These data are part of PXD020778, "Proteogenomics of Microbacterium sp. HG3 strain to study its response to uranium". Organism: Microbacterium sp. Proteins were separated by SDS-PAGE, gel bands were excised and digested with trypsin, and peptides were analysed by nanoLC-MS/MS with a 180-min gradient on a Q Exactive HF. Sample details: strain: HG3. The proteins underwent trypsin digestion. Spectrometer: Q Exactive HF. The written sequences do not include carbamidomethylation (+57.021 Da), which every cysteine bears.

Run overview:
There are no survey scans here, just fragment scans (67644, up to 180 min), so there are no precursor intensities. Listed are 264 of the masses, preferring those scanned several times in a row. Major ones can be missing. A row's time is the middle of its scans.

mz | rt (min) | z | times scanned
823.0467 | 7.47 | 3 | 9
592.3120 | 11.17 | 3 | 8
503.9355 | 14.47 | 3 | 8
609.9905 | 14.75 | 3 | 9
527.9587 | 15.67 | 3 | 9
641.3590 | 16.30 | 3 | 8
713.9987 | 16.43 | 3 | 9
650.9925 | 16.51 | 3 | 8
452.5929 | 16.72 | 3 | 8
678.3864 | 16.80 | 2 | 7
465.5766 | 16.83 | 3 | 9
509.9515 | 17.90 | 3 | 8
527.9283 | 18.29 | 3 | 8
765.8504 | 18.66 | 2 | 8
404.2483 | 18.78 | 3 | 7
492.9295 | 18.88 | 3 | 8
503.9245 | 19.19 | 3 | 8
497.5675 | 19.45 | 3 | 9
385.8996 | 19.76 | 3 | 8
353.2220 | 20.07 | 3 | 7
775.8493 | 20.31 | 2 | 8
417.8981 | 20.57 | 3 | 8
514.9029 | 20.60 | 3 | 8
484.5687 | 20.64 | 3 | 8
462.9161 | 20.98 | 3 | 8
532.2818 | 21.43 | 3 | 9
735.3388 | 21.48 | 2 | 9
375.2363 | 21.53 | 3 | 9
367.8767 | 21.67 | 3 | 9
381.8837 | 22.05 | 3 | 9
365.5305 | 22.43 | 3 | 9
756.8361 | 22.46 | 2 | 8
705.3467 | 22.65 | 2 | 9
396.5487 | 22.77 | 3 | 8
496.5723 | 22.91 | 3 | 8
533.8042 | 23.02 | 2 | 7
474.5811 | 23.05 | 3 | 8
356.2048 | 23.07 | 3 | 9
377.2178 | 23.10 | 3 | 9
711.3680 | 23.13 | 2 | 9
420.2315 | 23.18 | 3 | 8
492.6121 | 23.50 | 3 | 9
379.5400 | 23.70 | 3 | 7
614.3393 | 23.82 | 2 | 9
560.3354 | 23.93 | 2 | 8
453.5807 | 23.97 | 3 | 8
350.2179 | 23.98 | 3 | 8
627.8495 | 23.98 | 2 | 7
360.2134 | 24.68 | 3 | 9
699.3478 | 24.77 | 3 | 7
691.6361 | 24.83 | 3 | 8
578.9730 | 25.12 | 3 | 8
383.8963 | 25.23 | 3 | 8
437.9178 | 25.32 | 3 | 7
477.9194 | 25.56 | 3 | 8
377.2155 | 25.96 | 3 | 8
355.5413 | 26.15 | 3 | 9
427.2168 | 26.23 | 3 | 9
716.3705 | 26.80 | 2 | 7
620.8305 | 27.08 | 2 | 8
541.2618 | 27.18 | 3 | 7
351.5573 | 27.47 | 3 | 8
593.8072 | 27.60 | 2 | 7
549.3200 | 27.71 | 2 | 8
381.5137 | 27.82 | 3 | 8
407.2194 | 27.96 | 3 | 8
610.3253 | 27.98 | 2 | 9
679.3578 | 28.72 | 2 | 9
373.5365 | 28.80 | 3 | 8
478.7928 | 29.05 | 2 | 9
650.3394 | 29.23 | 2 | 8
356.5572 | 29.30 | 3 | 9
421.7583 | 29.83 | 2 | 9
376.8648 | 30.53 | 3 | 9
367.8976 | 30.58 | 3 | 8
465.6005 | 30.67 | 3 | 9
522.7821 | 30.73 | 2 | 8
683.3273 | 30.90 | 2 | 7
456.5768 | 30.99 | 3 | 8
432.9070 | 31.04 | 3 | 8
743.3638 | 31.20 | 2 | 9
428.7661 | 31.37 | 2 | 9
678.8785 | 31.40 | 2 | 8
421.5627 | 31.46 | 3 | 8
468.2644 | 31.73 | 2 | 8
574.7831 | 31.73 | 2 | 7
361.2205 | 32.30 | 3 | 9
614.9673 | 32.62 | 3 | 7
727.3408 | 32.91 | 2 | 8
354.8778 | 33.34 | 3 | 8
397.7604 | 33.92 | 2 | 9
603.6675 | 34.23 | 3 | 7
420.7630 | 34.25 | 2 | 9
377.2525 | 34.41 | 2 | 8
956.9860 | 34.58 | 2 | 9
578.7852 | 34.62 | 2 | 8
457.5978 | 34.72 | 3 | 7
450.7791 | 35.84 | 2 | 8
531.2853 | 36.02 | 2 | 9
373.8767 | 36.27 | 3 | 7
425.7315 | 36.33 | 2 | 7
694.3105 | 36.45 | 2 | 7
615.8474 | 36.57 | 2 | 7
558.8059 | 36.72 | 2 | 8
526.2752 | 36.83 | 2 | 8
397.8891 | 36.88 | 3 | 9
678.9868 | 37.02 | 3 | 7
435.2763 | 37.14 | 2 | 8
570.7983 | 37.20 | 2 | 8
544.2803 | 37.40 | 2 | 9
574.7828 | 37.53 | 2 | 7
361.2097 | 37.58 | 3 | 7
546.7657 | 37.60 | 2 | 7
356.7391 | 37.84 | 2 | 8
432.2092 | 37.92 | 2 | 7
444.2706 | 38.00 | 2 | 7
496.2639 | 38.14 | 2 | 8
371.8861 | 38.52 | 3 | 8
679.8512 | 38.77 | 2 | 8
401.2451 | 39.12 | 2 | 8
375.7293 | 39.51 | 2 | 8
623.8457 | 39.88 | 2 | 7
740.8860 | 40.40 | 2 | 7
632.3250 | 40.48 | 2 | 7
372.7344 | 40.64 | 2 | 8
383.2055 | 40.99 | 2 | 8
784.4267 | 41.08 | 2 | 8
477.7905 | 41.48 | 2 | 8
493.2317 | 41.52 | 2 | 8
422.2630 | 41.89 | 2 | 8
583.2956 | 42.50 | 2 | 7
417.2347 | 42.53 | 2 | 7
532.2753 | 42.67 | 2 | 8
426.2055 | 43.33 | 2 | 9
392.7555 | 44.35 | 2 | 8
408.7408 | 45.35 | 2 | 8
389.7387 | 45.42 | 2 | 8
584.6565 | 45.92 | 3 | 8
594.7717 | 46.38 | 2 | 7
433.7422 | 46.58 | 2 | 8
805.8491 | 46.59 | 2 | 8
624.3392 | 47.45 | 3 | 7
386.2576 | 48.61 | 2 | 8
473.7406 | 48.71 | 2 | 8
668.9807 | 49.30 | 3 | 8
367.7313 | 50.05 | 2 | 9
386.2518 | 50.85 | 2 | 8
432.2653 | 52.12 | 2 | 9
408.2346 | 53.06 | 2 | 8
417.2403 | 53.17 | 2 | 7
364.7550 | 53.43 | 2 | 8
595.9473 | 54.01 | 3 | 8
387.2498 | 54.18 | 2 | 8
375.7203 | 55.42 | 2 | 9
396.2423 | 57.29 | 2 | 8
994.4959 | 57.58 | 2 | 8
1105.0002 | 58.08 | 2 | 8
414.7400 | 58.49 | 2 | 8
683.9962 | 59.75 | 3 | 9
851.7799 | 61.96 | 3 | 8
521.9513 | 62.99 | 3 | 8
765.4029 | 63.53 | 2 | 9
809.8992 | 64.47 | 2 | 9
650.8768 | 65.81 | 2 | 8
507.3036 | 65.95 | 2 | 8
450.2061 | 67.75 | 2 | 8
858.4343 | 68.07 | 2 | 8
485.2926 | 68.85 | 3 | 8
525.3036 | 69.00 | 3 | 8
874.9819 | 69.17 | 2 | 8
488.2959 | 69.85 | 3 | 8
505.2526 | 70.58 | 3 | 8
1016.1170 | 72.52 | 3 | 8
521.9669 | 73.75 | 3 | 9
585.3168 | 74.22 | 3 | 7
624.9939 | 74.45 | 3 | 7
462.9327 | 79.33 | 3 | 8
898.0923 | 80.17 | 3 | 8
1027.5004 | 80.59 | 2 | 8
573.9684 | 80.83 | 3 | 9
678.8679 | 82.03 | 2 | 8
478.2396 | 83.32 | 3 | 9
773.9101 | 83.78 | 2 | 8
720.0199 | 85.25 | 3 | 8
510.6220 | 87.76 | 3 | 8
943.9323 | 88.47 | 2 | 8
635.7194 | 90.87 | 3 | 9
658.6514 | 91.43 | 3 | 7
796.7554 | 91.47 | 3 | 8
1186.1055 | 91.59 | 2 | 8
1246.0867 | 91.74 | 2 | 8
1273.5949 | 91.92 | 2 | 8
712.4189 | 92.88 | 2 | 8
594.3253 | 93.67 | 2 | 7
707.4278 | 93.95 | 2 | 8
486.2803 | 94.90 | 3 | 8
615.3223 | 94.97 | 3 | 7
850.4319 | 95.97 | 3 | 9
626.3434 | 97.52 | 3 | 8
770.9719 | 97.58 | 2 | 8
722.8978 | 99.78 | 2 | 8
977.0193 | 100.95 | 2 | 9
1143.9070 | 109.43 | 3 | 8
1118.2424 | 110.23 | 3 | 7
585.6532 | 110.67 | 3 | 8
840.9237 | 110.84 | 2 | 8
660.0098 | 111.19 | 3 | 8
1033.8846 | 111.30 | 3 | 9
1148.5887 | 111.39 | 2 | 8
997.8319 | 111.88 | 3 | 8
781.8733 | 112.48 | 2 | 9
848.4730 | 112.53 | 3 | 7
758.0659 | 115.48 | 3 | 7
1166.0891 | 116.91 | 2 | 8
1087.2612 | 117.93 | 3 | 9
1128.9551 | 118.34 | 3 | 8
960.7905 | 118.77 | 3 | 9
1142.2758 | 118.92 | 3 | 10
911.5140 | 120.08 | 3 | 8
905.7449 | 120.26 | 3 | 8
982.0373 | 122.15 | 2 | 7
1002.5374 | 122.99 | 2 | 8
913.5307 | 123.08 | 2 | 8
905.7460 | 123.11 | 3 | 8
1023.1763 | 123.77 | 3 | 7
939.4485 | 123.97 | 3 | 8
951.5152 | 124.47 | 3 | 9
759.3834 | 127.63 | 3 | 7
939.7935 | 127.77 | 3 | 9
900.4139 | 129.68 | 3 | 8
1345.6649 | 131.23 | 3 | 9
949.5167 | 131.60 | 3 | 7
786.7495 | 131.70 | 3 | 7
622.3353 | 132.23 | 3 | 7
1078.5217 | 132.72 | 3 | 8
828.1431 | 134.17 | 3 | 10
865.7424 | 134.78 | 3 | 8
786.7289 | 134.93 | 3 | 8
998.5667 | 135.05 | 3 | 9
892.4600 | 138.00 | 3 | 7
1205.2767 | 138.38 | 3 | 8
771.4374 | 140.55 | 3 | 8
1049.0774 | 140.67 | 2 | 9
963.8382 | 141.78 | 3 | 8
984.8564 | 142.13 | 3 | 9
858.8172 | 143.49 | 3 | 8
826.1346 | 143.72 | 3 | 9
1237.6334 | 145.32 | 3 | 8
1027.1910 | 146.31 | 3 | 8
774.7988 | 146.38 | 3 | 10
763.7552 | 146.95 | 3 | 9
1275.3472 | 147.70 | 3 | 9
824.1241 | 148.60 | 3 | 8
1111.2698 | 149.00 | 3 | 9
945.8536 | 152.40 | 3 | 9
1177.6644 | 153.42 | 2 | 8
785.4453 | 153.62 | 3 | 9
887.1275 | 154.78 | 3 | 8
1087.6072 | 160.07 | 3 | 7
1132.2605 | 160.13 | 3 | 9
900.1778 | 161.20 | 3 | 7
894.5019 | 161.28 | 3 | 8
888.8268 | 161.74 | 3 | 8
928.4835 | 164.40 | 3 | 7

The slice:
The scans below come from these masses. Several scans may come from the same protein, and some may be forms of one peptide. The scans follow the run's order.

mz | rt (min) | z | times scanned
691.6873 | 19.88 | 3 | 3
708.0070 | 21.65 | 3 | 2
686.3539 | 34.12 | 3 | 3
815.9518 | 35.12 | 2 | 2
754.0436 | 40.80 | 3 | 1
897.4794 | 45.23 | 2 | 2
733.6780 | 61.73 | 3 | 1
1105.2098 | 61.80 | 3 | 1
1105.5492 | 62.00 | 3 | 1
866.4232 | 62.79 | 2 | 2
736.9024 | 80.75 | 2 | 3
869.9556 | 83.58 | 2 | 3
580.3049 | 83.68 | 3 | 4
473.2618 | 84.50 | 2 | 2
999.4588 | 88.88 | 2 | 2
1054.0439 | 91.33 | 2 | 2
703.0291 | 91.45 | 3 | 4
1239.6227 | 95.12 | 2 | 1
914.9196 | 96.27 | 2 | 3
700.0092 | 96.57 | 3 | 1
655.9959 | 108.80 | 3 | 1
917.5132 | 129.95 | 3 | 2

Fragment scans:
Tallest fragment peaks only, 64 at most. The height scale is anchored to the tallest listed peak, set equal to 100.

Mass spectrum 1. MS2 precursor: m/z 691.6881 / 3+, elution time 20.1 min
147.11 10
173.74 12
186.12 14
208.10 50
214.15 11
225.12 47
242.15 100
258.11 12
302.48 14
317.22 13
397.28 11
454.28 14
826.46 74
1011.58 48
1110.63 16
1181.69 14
Identified fragments:
ion	m/z
y1 +K	147.11
y4 +HAV	454.28
y7 +PFQ	826.46
y9 +GK	1011.58
y11 +AV	1181.69
b2 +LQ	242.15
b2-NH3	225.12
a2	214.15
GK internal	186.12
QE internal	258.11
Matches: {"LQETGDM[+15.9949]TAVGKPFQHAVK": 0.90}
Source protein: Valine--tRNA ligase (valS, A0A4Y4B7A4, Microbacterium maritypicum)

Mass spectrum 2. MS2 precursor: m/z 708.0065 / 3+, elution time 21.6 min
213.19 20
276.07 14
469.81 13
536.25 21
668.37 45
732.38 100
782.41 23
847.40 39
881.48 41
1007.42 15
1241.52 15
Identified fragments:
ion	m/z
y5	536.25
y7 +PV	732.38
y8 +D	847.40
y9 +C	1007.42
y11 +YA	1241.52
b8	782.41
b9 +V	881.48
y7-CH4SO	668.37
CD internal	276.07
Matches: {"VKASNPNAVYACDPVM[+15.9949]GNAK": 0.90}

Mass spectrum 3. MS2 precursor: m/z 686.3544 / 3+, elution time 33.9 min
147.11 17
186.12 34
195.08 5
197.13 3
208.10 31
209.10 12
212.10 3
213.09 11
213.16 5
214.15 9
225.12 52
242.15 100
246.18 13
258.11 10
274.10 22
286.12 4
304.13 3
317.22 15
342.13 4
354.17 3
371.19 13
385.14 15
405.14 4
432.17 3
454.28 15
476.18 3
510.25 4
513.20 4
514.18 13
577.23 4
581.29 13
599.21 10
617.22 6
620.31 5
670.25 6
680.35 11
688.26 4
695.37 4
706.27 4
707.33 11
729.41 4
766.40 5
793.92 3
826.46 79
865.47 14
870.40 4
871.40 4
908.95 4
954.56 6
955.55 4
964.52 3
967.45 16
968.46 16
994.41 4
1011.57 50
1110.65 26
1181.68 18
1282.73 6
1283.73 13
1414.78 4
Against scan 1, this peptide measures about 16.00 Da lighter. Recurring here: scan 1's b2, y1, y4, y7, y9 and y11.
Identified fragments:
ion	m/z
y1 +K	147.11
y2 +V	246.18
y3 +A	317.22
y4 +H	454.28
y6 +FQ	729.41
y7 +P	826.46
y8 +K	954.56
y9 +G	1011.57
y10 +V	1110.65
y11 +A	1181.68
y12 +T	1282.73
b2 +LQ	242.15
b3 +E	371.19
b2-NH3	225.12
b3-NH3	354.17
a2	214.15
precursor-H2O+++	680.35
GK internal	186.12
HA internal	209.10
QE internal	258.11
TGD internal	274.10
MTA-H2O internal	286.12
MTA internal	304.13
TGDM internal	405.14
PFQH internal	510.25
PFQHA internal	581.29
Matches: {"LQETGDMTAVGKPFQHAVK": 0.99}
Source protein: Valine--tRNA ligase (valS, A0A4Y4B7A4, Microbacterium maritypicum)
Looks chimeric with: YMHHYNFPPYSTGETGR [z=3] - y6 620.31, y7 707.33, y8 870.40, y9 967.45

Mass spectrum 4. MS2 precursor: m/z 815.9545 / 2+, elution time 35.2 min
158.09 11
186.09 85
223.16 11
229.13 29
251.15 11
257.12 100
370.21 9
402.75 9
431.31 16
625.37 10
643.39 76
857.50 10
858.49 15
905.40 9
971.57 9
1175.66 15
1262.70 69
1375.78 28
Identified fragments:
ion	m/z
y3 +RKK	431.31
y5 +PD	643.39
y7 +VD	857.50
b2 +NA	186.09
b3 +A	257.12
b4 +I	370.21
y5-H2O	625.37
a2	158.09
a3	229.13
Matches: {"NAAISGFIVDPDRKK": 0.90}
Source protein: Valine--tRNA ligase (valS, A0A4Y4B7A4, Microbacterium maritypicum)

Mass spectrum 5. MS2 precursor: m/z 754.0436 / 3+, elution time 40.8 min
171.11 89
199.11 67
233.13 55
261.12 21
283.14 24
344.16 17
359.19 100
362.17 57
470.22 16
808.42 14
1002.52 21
Identified fragments:
ion	m/z
y3 +PDK	359.19
y9	1002.52
b2 +TP	199.11
b3 +Y	362.17
y4-NH3	470.22
b3-H2O	344.16
a2	171.11
PY-CO internal	233.13
PY internal	261.12
Matches: {"TPYFGAEIEIHGHHLAQPDK": 0.90}
Source protein: Valine--tRNA ligase (valS, A0A4Y4B7A4, Microbacterium maritypicum)

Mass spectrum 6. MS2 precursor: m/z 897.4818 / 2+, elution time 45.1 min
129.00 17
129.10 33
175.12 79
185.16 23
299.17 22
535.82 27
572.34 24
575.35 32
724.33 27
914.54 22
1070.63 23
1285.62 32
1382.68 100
Identified fragments:
ion	m/z
y1 +R	175.12
y5	575.35
y8 +PLE	914.54
y9 +R	1070.63
y9++	535.82
b6	724.33
Matches: {"FFEKGDRPLEIVSTR": 0.90}
Source protein: Valine--tRNA ligase (valS, A0A4Y4B7A4, Microbacterium maritypicum)

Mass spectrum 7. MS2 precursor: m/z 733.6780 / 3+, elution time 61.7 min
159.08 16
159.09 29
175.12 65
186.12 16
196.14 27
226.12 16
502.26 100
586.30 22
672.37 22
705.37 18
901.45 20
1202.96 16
Identified fragments:
ion	m/z
y1 +R	175.12
y4 +PTE	502.26
y6 +GL	672.37
y8 +DN	901.45
b2 +GK	186.12
Imm-W	159.09
Matches: {"GKTVFYPM[+15.9949]GWDDNGLPTER": 0.90}
Source protein: Valine--tRNA ligase (valS, A0A4Y4B7A4, Microbacterium maritypicum)

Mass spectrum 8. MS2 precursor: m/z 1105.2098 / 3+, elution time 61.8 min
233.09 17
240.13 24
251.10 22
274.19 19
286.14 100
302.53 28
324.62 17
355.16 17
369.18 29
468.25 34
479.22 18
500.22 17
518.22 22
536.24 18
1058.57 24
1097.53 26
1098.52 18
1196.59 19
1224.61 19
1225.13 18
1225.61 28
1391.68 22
Identified fragments:
ion	m/z
y9	1097.53
y10 +V	1196.59
y23++	1224.61
b3 +EGV	286.14
b5 +YS	536.24
b24++	1225.61
b5-H2O	518.22
YS-H2O internal	233.09
YS internal	251.10
YSID internal	479.22
Matches: {"EGVYSIDTPPPTASGSLHIGHVFSYTHTDVK isolated at M+1": 0.60}
Source protein: Valine--tRNA ligase (valS, A0A4Y4B7A4, Microbacterium maritypicum), if the peptide is right

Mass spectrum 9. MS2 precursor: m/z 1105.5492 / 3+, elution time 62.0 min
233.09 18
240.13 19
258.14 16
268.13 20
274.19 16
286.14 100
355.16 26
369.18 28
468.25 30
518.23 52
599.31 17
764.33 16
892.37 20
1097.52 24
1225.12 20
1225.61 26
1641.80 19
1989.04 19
Identified fragments:
ion	m/z
y5	599.31
y9	1097.52
b3 +EGV	286.14
b7	764.33
b24++	1225.61
b3-H2O	268.13
b5-H2O	518.23
a3	258.14
Matches: {"EGVYSIDTPPPTASGSLHIGHVFSYTHTDVK isolated at M+2": 0.60}
Source protein: Valine--tRNA ligase (valS, A0A4Y4B7A4, Microbacterium maritypicum), if the peptide is right

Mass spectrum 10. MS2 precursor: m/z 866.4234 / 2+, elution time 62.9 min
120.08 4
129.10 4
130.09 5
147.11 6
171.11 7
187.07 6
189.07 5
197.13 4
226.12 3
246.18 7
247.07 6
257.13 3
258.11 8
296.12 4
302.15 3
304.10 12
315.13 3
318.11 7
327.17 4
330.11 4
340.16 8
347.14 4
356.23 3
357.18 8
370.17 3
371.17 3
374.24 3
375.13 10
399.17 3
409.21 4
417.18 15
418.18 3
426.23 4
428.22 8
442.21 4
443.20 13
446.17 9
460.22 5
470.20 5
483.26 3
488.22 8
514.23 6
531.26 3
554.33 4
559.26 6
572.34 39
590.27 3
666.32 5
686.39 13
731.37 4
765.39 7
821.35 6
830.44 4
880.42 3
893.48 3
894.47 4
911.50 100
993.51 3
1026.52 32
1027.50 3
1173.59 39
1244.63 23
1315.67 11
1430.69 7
Identified fragments:
ion	m/z
y1 +K	147.11
y2 +V	246.18
y3 +Q	374.24
y5 +PT	572.34
y6 +N	686.39
y8 +PQ	911.50
y9 +D	1026.52
y10 +F	1173.59
y11 +A	1244.63
y12 +A	1315.67
y13 +D	1430.69
b2 +LG	171.11
b3 +M	302.15
b4 +D	417.18
b5 +A	488.22
b6 +A	559.26
b8 +FD	821.35
y1-H2O	129.10
y1-NH3	130.09
y3-H2O	356.23
y5-H2O	554.33
y8-H2O	893.48
y8-NH3	894.47
b4-H2O	399.17
b5-H2O	470.20
a6	531.26
DA internal	187.07
GM internal	189.07
PQ internal	226.12
MD internal	247.07
DAA internal	258.11
GMD internal	304.10
MDA internal	318.11
PTQ internal	327.17
PQN internal	340.16
GMDA internal	375.13
PTQV internal	426.23
PQNPTQ internal	666.32
Imm-F	120.08
Matches: {"LGMDAAFDPQNPTQVK": 0.99}
Source protein: Valine--tRNA ligase (valS, A0A4Y4B7A4, Microbacterium maritypicum)

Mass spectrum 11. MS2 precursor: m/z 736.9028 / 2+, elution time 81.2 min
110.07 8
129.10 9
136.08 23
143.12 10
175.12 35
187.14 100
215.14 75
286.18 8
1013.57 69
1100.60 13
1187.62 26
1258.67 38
Identified fragments:
ion	m/z
y1 +R	175.12
y9	1013.57
y10 +S	1100.60
y11 +S	1187.62
y12 +A	1258.67
b2 +TL	215.14
b3 +A	286.18
a2	187.14
Matches: {"TLASSPDVLSLVDR": 0.90}

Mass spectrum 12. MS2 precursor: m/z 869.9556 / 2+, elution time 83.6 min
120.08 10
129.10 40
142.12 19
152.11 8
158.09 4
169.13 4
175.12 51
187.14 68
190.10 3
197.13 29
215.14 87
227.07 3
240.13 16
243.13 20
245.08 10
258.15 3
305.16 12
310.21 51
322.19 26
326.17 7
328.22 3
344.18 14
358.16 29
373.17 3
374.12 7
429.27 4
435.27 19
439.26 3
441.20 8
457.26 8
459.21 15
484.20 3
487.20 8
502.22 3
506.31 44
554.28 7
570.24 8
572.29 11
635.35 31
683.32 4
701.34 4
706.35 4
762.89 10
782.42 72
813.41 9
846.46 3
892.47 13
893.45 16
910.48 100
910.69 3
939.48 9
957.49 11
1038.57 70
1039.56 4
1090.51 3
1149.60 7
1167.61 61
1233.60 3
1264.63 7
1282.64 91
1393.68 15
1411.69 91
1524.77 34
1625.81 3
Identified fragments:
ion	m/z
y1 +R	175.12
y2 +F	322.19
y3 +L	435.27
y4 +A	506.31
y5 +E	635.35
y6 +F	782.42
y7 +Q	910.48
y8 +K	1038.57
y9 +E	1167.61
y10 +D	1282.64
y11 +E	1411.69
y11++	706.35
y12 +I	1524.77
y12++	762.89
y13 +T	1625.81
y13++	813.41
b2 +LT	215.14
b3 +I	328.22
b4 +E	457.26
b5 +D	572.29
b6 +E	701.34
b8 +KQ	957.49
b10 +FE	1233.60
y1-NH3	158.09
y2-NH3	305.16
y7-H2O	892.47
y7-NH3	893.45
y9-H2O	1149.60
y10-H2O	1264.63
y11-H2O	1393.68
b2-H2O	197.13
b3-H2O	310.21
b4-H2O	439.26
b5-H2O	554.28
b6-H2O	683.32
b8-H2O	939.48
a2	187.14
a4	429.27
ED-H2O internal	227.07
EK-H2O internal	240.13
IE internal	243.13
ED internal	245.08
EK internal	258.15
TIE-H2O internal	326.17
TIE internal	344.18
IED internal	358.16
DEK internal	373.17
EDE internal	374.12
TIED internal	459.21
IEDE internal	487.20
EDEK internal	502.22
Imm-F	120.08
Matches: {"LTIEDEKQFEALFR": 0.99}
Source protein: Valine--tRNA ligase (valS, A0A4Y4B7A4, Microbacterium maritypicum)

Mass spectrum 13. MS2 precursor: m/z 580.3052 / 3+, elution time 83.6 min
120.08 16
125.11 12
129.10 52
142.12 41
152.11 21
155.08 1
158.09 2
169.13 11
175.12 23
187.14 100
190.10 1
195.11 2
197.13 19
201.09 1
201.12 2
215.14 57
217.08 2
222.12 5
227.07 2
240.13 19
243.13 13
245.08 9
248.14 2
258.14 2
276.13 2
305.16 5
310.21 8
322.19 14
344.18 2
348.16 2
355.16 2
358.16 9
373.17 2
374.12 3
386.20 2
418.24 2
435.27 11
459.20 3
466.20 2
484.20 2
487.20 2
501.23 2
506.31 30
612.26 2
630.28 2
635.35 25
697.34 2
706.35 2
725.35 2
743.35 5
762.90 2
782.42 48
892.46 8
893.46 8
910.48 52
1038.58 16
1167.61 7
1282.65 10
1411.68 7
The same neutral mass as scan 12, in a different charge state and at about the same time. The peaks in common include that scan's y6, y7, y8, y9, y10, y11, y11++ and y12++.
Identified fragments:
ion	m/z
y1 +R	175.12
y2 +F	322.19
y3 +L	435.27
y4 +A	506.31
y5 +E	635.35
y6 +F	782.42
y7 +Q	910.48
y8 +K	1038.58
y9 +E	1167.61
y10 +D	1282.65
y11 +E	1411.68
y11++	706.35
y12++ +I	762.90
b2 +LT	215.14
y1-NH3	158.09
y2-NH3	305.16
y3-NH3	418.24
y7-H2O	892.46
y7-NH3	893.46
y11-H2O++	697.34
b2-H2O	197.13
b3-H2O	310.21
a2	187.14
EA internal	201.09
ED-CO internal	217.08
ED-H2O internal	227.07
EK-H2O internal	240.13
IE internal	243.13
ED internal	245.08
QF-CO internal	248.14
EK internal	258.14
QF internal	276.13
FEA internal	348.16
DEK-H2O internal	355.16
IED internal	358.16
DEK internal	373.17
EDE internal	374.12
EKQ internal	386.20
IEDE internal	487.20
DEKQ internal	501.23
Imm-F	120.08
Matches: {"LTIEDEKQFEALFR": 0.99}
Source protein: Valine--tRNA ligase (valS, A0A4Y4B7A4, Microbacterium maritypicum)

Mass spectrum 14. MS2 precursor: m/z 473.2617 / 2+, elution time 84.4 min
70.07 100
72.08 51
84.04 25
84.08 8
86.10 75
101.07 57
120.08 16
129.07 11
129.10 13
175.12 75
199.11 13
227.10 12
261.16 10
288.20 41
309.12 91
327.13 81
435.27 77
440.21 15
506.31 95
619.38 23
Identified fragments:
ion	m/z
y1 +R	175.12
y2 +L	288.20
y3 +F	435.27
y4 +A	506.31
b3 +[-17.0265]-QSQ	327.13
b4 +L	440.21
b3-H2O	309.12
a1	84.04
FL internal	261.16
Imm-L/I	86.10
Imm-Q	101.07
Imm-F	120.08
Matches: {"[-17.0265]-QSQLAFLR": 0.99}
Source protein: Valine--tRNA ligase (valS, A0A4Y4B7A4, Microbacterium maritypicum)

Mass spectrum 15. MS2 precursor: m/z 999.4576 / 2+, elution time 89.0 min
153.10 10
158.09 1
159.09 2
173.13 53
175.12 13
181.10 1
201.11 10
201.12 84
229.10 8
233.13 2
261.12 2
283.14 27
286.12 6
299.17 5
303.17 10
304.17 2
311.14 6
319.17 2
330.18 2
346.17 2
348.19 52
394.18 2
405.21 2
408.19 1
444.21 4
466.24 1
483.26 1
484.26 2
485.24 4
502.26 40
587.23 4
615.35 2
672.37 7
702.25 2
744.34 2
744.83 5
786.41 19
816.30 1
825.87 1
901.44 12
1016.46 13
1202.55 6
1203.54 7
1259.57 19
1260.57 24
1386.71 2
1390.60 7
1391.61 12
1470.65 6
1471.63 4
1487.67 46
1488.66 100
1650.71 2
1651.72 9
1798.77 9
Against scan 7, the neutral mass is about 201.11 Da lighter. Recurring here: scan 7's y1, y4, y6 and y8.
Identified fragments:
ion	m/z
y1 +R	175.12
y3 +TE	405.21
y4 +P	502.26
y5 +L	615.35
y6 +G	672.37
y7 +N	786.41
y8 +D	901.44
y9 +D	1016.46
y10 +W	1202.55
y11 +G	1259.57
y12 +M	1390.60
y13 +P	1487.67
y13++	744.34
y14 +Y	1650.71
y14++	825.87
b2 +TV	201.12
b3 +F	348.19
y1-NH3	158.09
y4-H2O	484.26
y4-NH3	485.24
y13-NH3	1470.65
b3-H2O	330.18
a2	173.13
PM-CO internal	201.11
PM internal	229.10
YP-CO internal	233.13
YP internal	261.12
FY-CO internal	283.14
PMG internal	286.12
FY internal	311.14
PMGWD internal	587.23
Imm-W	159.09
y11 isotope	1260.57
Matches: {"TVFYPMGWDDNGLPTER": 0.99}
Source protein: Valine--tRNA ligase (valS, A0A4Y4B7A4, Microbacterium maritypicum)

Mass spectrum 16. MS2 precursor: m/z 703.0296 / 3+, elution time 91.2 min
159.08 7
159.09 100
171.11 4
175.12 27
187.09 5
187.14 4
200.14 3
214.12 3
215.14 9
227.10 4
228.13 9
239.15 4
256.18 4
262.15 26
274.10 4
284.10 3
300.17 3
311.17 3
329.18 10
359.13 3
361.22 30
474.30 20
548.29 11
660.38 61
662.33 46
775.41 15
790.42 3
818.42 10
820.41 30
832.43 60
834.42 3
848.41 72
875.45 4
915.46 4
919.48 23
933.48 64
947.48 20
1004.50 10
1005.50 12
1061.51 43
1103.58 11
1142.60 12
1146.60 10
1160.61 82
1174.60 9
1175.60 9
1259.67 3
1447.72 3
Identified fragments:
ion	m/z
y1 +R	175.12
y2 +S	262.15
y3 +V	361.22
y4 +L	474.30
y5 +W	660.38
y6 +D	775.41
y7 +G	832.43
y8 +T	933.48
y10 +GL	1103.58
y11 +G	1160.61
y12 +V	1259.67
b2 +VR	256.18
b4 +YE	548.29
b5 +N	662.33
b6 +W	848.41
b7 +V	947.48
b8 +G	1004.50
b9 +G	1061.51
b10 +L	1174.60
y11-H2O	1142.60
b2-NH3	239.15
a6	820.41
a7	919.48
a10	1146.60
TG internal	159.08
GL internal	171.11
LT-CO internal	187.14
VGG internal	214.12
LT internal	215.14
GGL internal	228.13
TGD internal	274.10
WL internal	300.17
GGLT internal	329.18
GDW internal	359.13
Imm-W	159.09
b8 isotope	1005.50
b10 isotope	1175.60
Matches: {"VRYENWVGGLTGDWLVSR": 0.99}
Source protein: Valine--tRNA ligase (valS, A0A4Y4B7A4, Microbacterium maritypicum)

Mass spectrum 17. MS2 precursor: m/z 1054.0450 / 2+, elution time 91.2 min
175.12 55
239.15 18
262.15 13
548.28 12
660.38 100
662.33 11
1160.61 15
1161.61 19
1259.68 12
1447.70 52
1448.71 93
Same neutral mass as scan 16, in a different charge state and at about the same time. The peaks in common include that scan's b4, b5, y1, y2, y5, y11 and y12.
Identified fragments:
ion	m/z
y1 +R	175.12
y2 +S	262.15
y5 +WLV	660.38
y11	1160.61
y12 +V	1259.68
b4	548.28
b5 +N	662.33
b13	1447.70
b2-NH3	239.15
y11 isotope	1161.61
Matches: {"VRYENWVGGLTGDWLVSR": 0.90}
Source protein: Valine--tRNA ligase (valS, A0A4Y4B7A4, Microbacterium maritypicum)

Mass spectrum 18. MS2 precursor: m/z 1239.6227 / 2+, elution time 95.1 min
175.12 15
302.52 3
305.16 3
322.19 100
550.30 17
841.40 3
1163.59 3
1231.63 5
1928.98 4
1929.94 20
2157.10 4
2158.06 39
Identified fragments:
ion	m/z
y1 +R	175.12
y2 +F	322.19
y4 +ID	550.30
y2-NH3	305.16
Matches: {"NIERGEAYQALAPTLWDIDFR": 0.60}
Source protein: Valine--tRNA ligase (valS, A0A4Y4B7A4, Microbacterium maritypicum), if the peptide is right

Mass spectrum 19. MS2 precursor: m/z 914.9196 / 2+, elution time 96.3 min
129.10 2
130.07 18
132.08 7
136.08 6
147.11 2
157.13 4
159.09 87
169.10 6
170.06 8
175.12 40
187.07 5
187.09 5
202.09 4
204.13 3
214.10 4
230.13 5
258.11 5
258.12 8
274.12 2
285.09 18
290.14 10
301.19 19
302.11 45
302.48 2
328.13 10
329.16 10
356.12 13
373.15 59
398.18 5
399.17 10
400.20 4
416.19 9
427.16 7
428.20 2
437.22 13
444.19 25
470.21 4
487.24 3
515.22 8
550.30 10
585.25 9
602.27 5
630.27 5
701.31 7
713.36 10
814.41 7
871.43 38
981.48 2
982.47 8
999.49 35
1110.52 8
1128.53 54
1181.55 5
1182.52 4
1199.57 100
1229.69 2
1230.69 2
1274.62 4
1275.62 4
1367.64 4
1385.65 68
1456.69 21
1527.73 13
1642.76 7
Identified fragments:
ion	m/z
y1 +R	175.12
y2 +D	290.14
y3 +F	437.22
y4 +L	550.30
y5 +Y	713.36
y6 +T	814.41
y7 +G	871.43
y8 +Q	999.49
y9 +E	1128.53
y10 +A	1199.57
y11 +W	1385.65
y12 +A	1456.69
y13 +A	1527.73
y14 +D	1642.76
b2 +WD	302.11
b3 +A	373.15
b4 +A	444.19
b5 +W	630.27
b6 +A	701.31
y8-H2O	981.48
y8-NH3	982.47
y9-H2O	1110.52
y10-H2O	1181.55
y11-H2O	1367.64
a2	274.12
a4	416.19
DA internal	187.07
AW-CO internal	230.13
EQ internal	258.11
AW internal	258.12
AAW internal	329.16
AAWA internal	400.20
WAEQ internal	515.22
Imm-Y	136.08
Imm-W	159.09
Matches: {"WDAAWAEQGTYLFDR": 0.99}
Source protein: a variant or close relative of Valine--tRNA ligase (valS, A0A4Y4B7A4, Microbacterium maritypicum)

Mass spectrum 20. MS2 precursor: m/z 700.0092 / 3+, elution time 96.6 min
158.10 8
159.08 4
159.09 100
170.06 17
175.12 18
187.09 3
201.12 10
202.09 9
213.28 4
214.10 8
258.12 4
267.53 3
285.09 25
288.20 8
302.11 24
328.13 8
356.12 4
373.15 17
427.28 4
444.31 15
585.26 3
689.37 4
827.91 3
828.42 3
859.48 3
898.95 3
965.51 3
Relative to scan 19, this peptide measures about 269.18 Da heavier. The peaks in common include that scan's b2, b3 and y1.
Identified fragments:
ion	m/z
y1 +R	175.12
y2 +L	288.20
y3 +R	444.31
y13++	827.91
y15++ +AA	898.95
b2 +WD	302.11
b3 +A	373.15
y3-NH3	427.28
y5-NH3	689.37
y7-NH3	965.51
GT internal	159.08
AW internal	258.12
Imm-W	159.09
Matches: {"WDAAWAEQGTYLFDRLR": 0.90}
Source protein: a variant or close relative of Valine--tRNA ligase (valS, A0A4Y4B7A4, Microbacterium maritypicum)

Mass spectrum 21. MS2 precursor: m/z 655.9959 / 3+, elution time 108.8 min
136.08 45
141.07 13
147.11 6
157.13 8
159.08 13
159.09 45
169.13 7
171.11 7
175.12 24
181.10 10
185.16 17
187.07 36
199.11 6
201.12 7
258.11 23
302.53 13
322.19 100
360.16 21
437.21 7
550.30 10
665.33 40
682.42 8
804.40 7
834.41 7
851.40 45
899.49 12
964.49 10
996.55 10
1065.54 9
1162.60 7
Identified fragments:
ion	m/z
y1 +R	175.12
y2 +F	322.19
y3 +D	437.21
y4 +I	550.30
y5 +D	665.33
y6 +W	851.40
y7 +L	964.49
y8 +T	1065.54
y9 +P	1162.60
b2 +GE	187.07
b3 +A	258.11
a2	159.08
PT-CO internal	171.11
PT-H2O internal	181.10
PT internal	199.11
Imm-Y	136.08
Imm-W	159.09
Matches: {"GEAYQALAPTLWDIDFR": 0.99}
Source protein: Valine--tRNA ligase (valS, A0A4Y4B7A4, Microbacterium maritypicum)

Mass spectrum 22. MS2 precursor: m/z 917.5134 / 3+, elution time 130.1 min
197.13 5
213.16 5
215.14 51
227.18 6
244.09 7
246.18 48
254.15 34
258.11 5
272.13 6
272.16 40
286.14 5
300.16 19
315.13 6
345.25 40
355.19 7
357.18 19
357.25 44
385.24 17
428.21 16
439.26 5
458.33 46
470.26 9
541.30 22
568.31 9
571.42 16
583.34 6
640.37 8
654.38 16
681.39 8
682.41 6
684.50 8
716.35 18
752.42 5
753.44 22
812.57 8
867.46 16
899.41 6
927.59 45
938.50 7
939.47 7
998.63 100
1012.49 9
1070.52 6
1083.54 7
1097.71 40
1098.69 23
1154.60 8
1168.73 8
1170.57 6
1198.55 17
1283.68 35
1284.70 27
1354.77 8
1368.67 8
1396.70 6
Identified fragments:
ion	m/z
y2 +VK	246.18
y3 +V	345.25
y4 +I	458.33
y5 +I	571.42
y6 +L	684.50
y7 +Q	812.57
y8 +D	927.59
y9 +A	998.63
y10 +V	1097.71
y11 +A	1168.73
b2 +IT	215.14
b3 +G	272.16
b4 +I	385.24
b7 +TDD	716.35
b12	1154.60
b2-H2O	197.13
b3-H2O	254.15
a4	357.25
LI internal	227.18
DQ internal	244.09
ADA internal	258.11
DAV internal	286.14
LAD internal	300.16
ADQ internal	315.13
DQL internal	357.18
ADQL internal	428.21
DQLI internal	470.26
PKAAAE internal	568.31
Matches: {"ITGITDDPKAAAELADAVADQLIIVVK": 0.99}

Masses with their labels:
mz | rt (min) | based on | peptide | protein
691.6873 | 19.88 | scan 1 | LQETGDM[+15.9949]TAVGKPFQHAVK | valS
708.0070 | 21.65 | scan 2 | VKASNPNAVYACDPVM[+15.9949]GNAK | -
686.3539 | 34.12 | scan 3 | LQETGDMTAVGKPFQHAVK | valS
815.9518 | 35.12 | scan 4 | NAAISGFIVDPDRKK | valS
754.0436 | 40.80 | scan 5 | TPYFGAEIEIHGHHLAQPDK | valS
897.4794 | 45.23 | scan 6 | FFEKGDRPLEIVSTR | valS
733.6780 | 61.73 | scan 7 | GKTVFYPM[+15.9949]GWDDNGLPTER | valS
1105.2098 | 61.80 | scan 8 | EGVYSIDTPPPTASGSLHIGHVFSYTHTDVK isolated at M+1 (uncertain) | valS, if the peptide is right
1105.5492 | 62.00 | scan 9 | EGVYSIDTPPPTASGSLHIGHVFSYTHTDVK isolated at M+2 (uncertain) | valS, if the peptide is right
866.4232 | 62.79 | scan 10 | LGMDAAFDPQNPTQVK | valS
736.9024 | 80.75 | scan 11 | TLASSPDVLSLVDR | -
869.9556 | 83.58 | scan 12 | LTIEDEKQFEALFR | valS
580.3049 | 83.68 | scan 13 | LTIEDEKQFEALFR | valS
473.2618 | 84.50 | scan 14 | [-17.0265]-QSQLAFLR | valS
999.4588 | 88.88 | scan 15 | TVFYPMGWDDNGLPTER | valS
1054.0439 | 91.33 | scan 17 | VRYENWVGGLTGDWLVSR | valS
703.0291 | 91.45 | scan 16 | VRYENWVGGLTGDWLVSR | valS
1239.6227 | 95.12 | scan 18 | NIERGEAYQALAPTLWDIDFR (uncertain) | valS, if the peptide is right
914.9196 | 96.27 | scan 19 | WDAAWAEQGTYLFDR | a variant or close relative of valS
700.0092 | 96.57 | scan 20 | WDAAWAEQGTYLFDRLR | a variant or close relative of valS
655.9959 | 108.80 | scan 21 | GEAYQALAPTLWDIDFR | valS
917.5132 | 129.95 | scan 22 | ITGITDDPKAAAELADAVADQLIIVVK | -

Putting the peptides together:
- Scans 1, 3, 4, 5, 6, 7, 10, 12, 13, 14, 15, 16, 17, 19, 20 and 21: 13 peptides of Valine--tRNA ligase (valS, A0A4Y4B7A4, Microbacterium maritypicum) or of its close relatives. Scans 8, 9 and 18 may belong here too.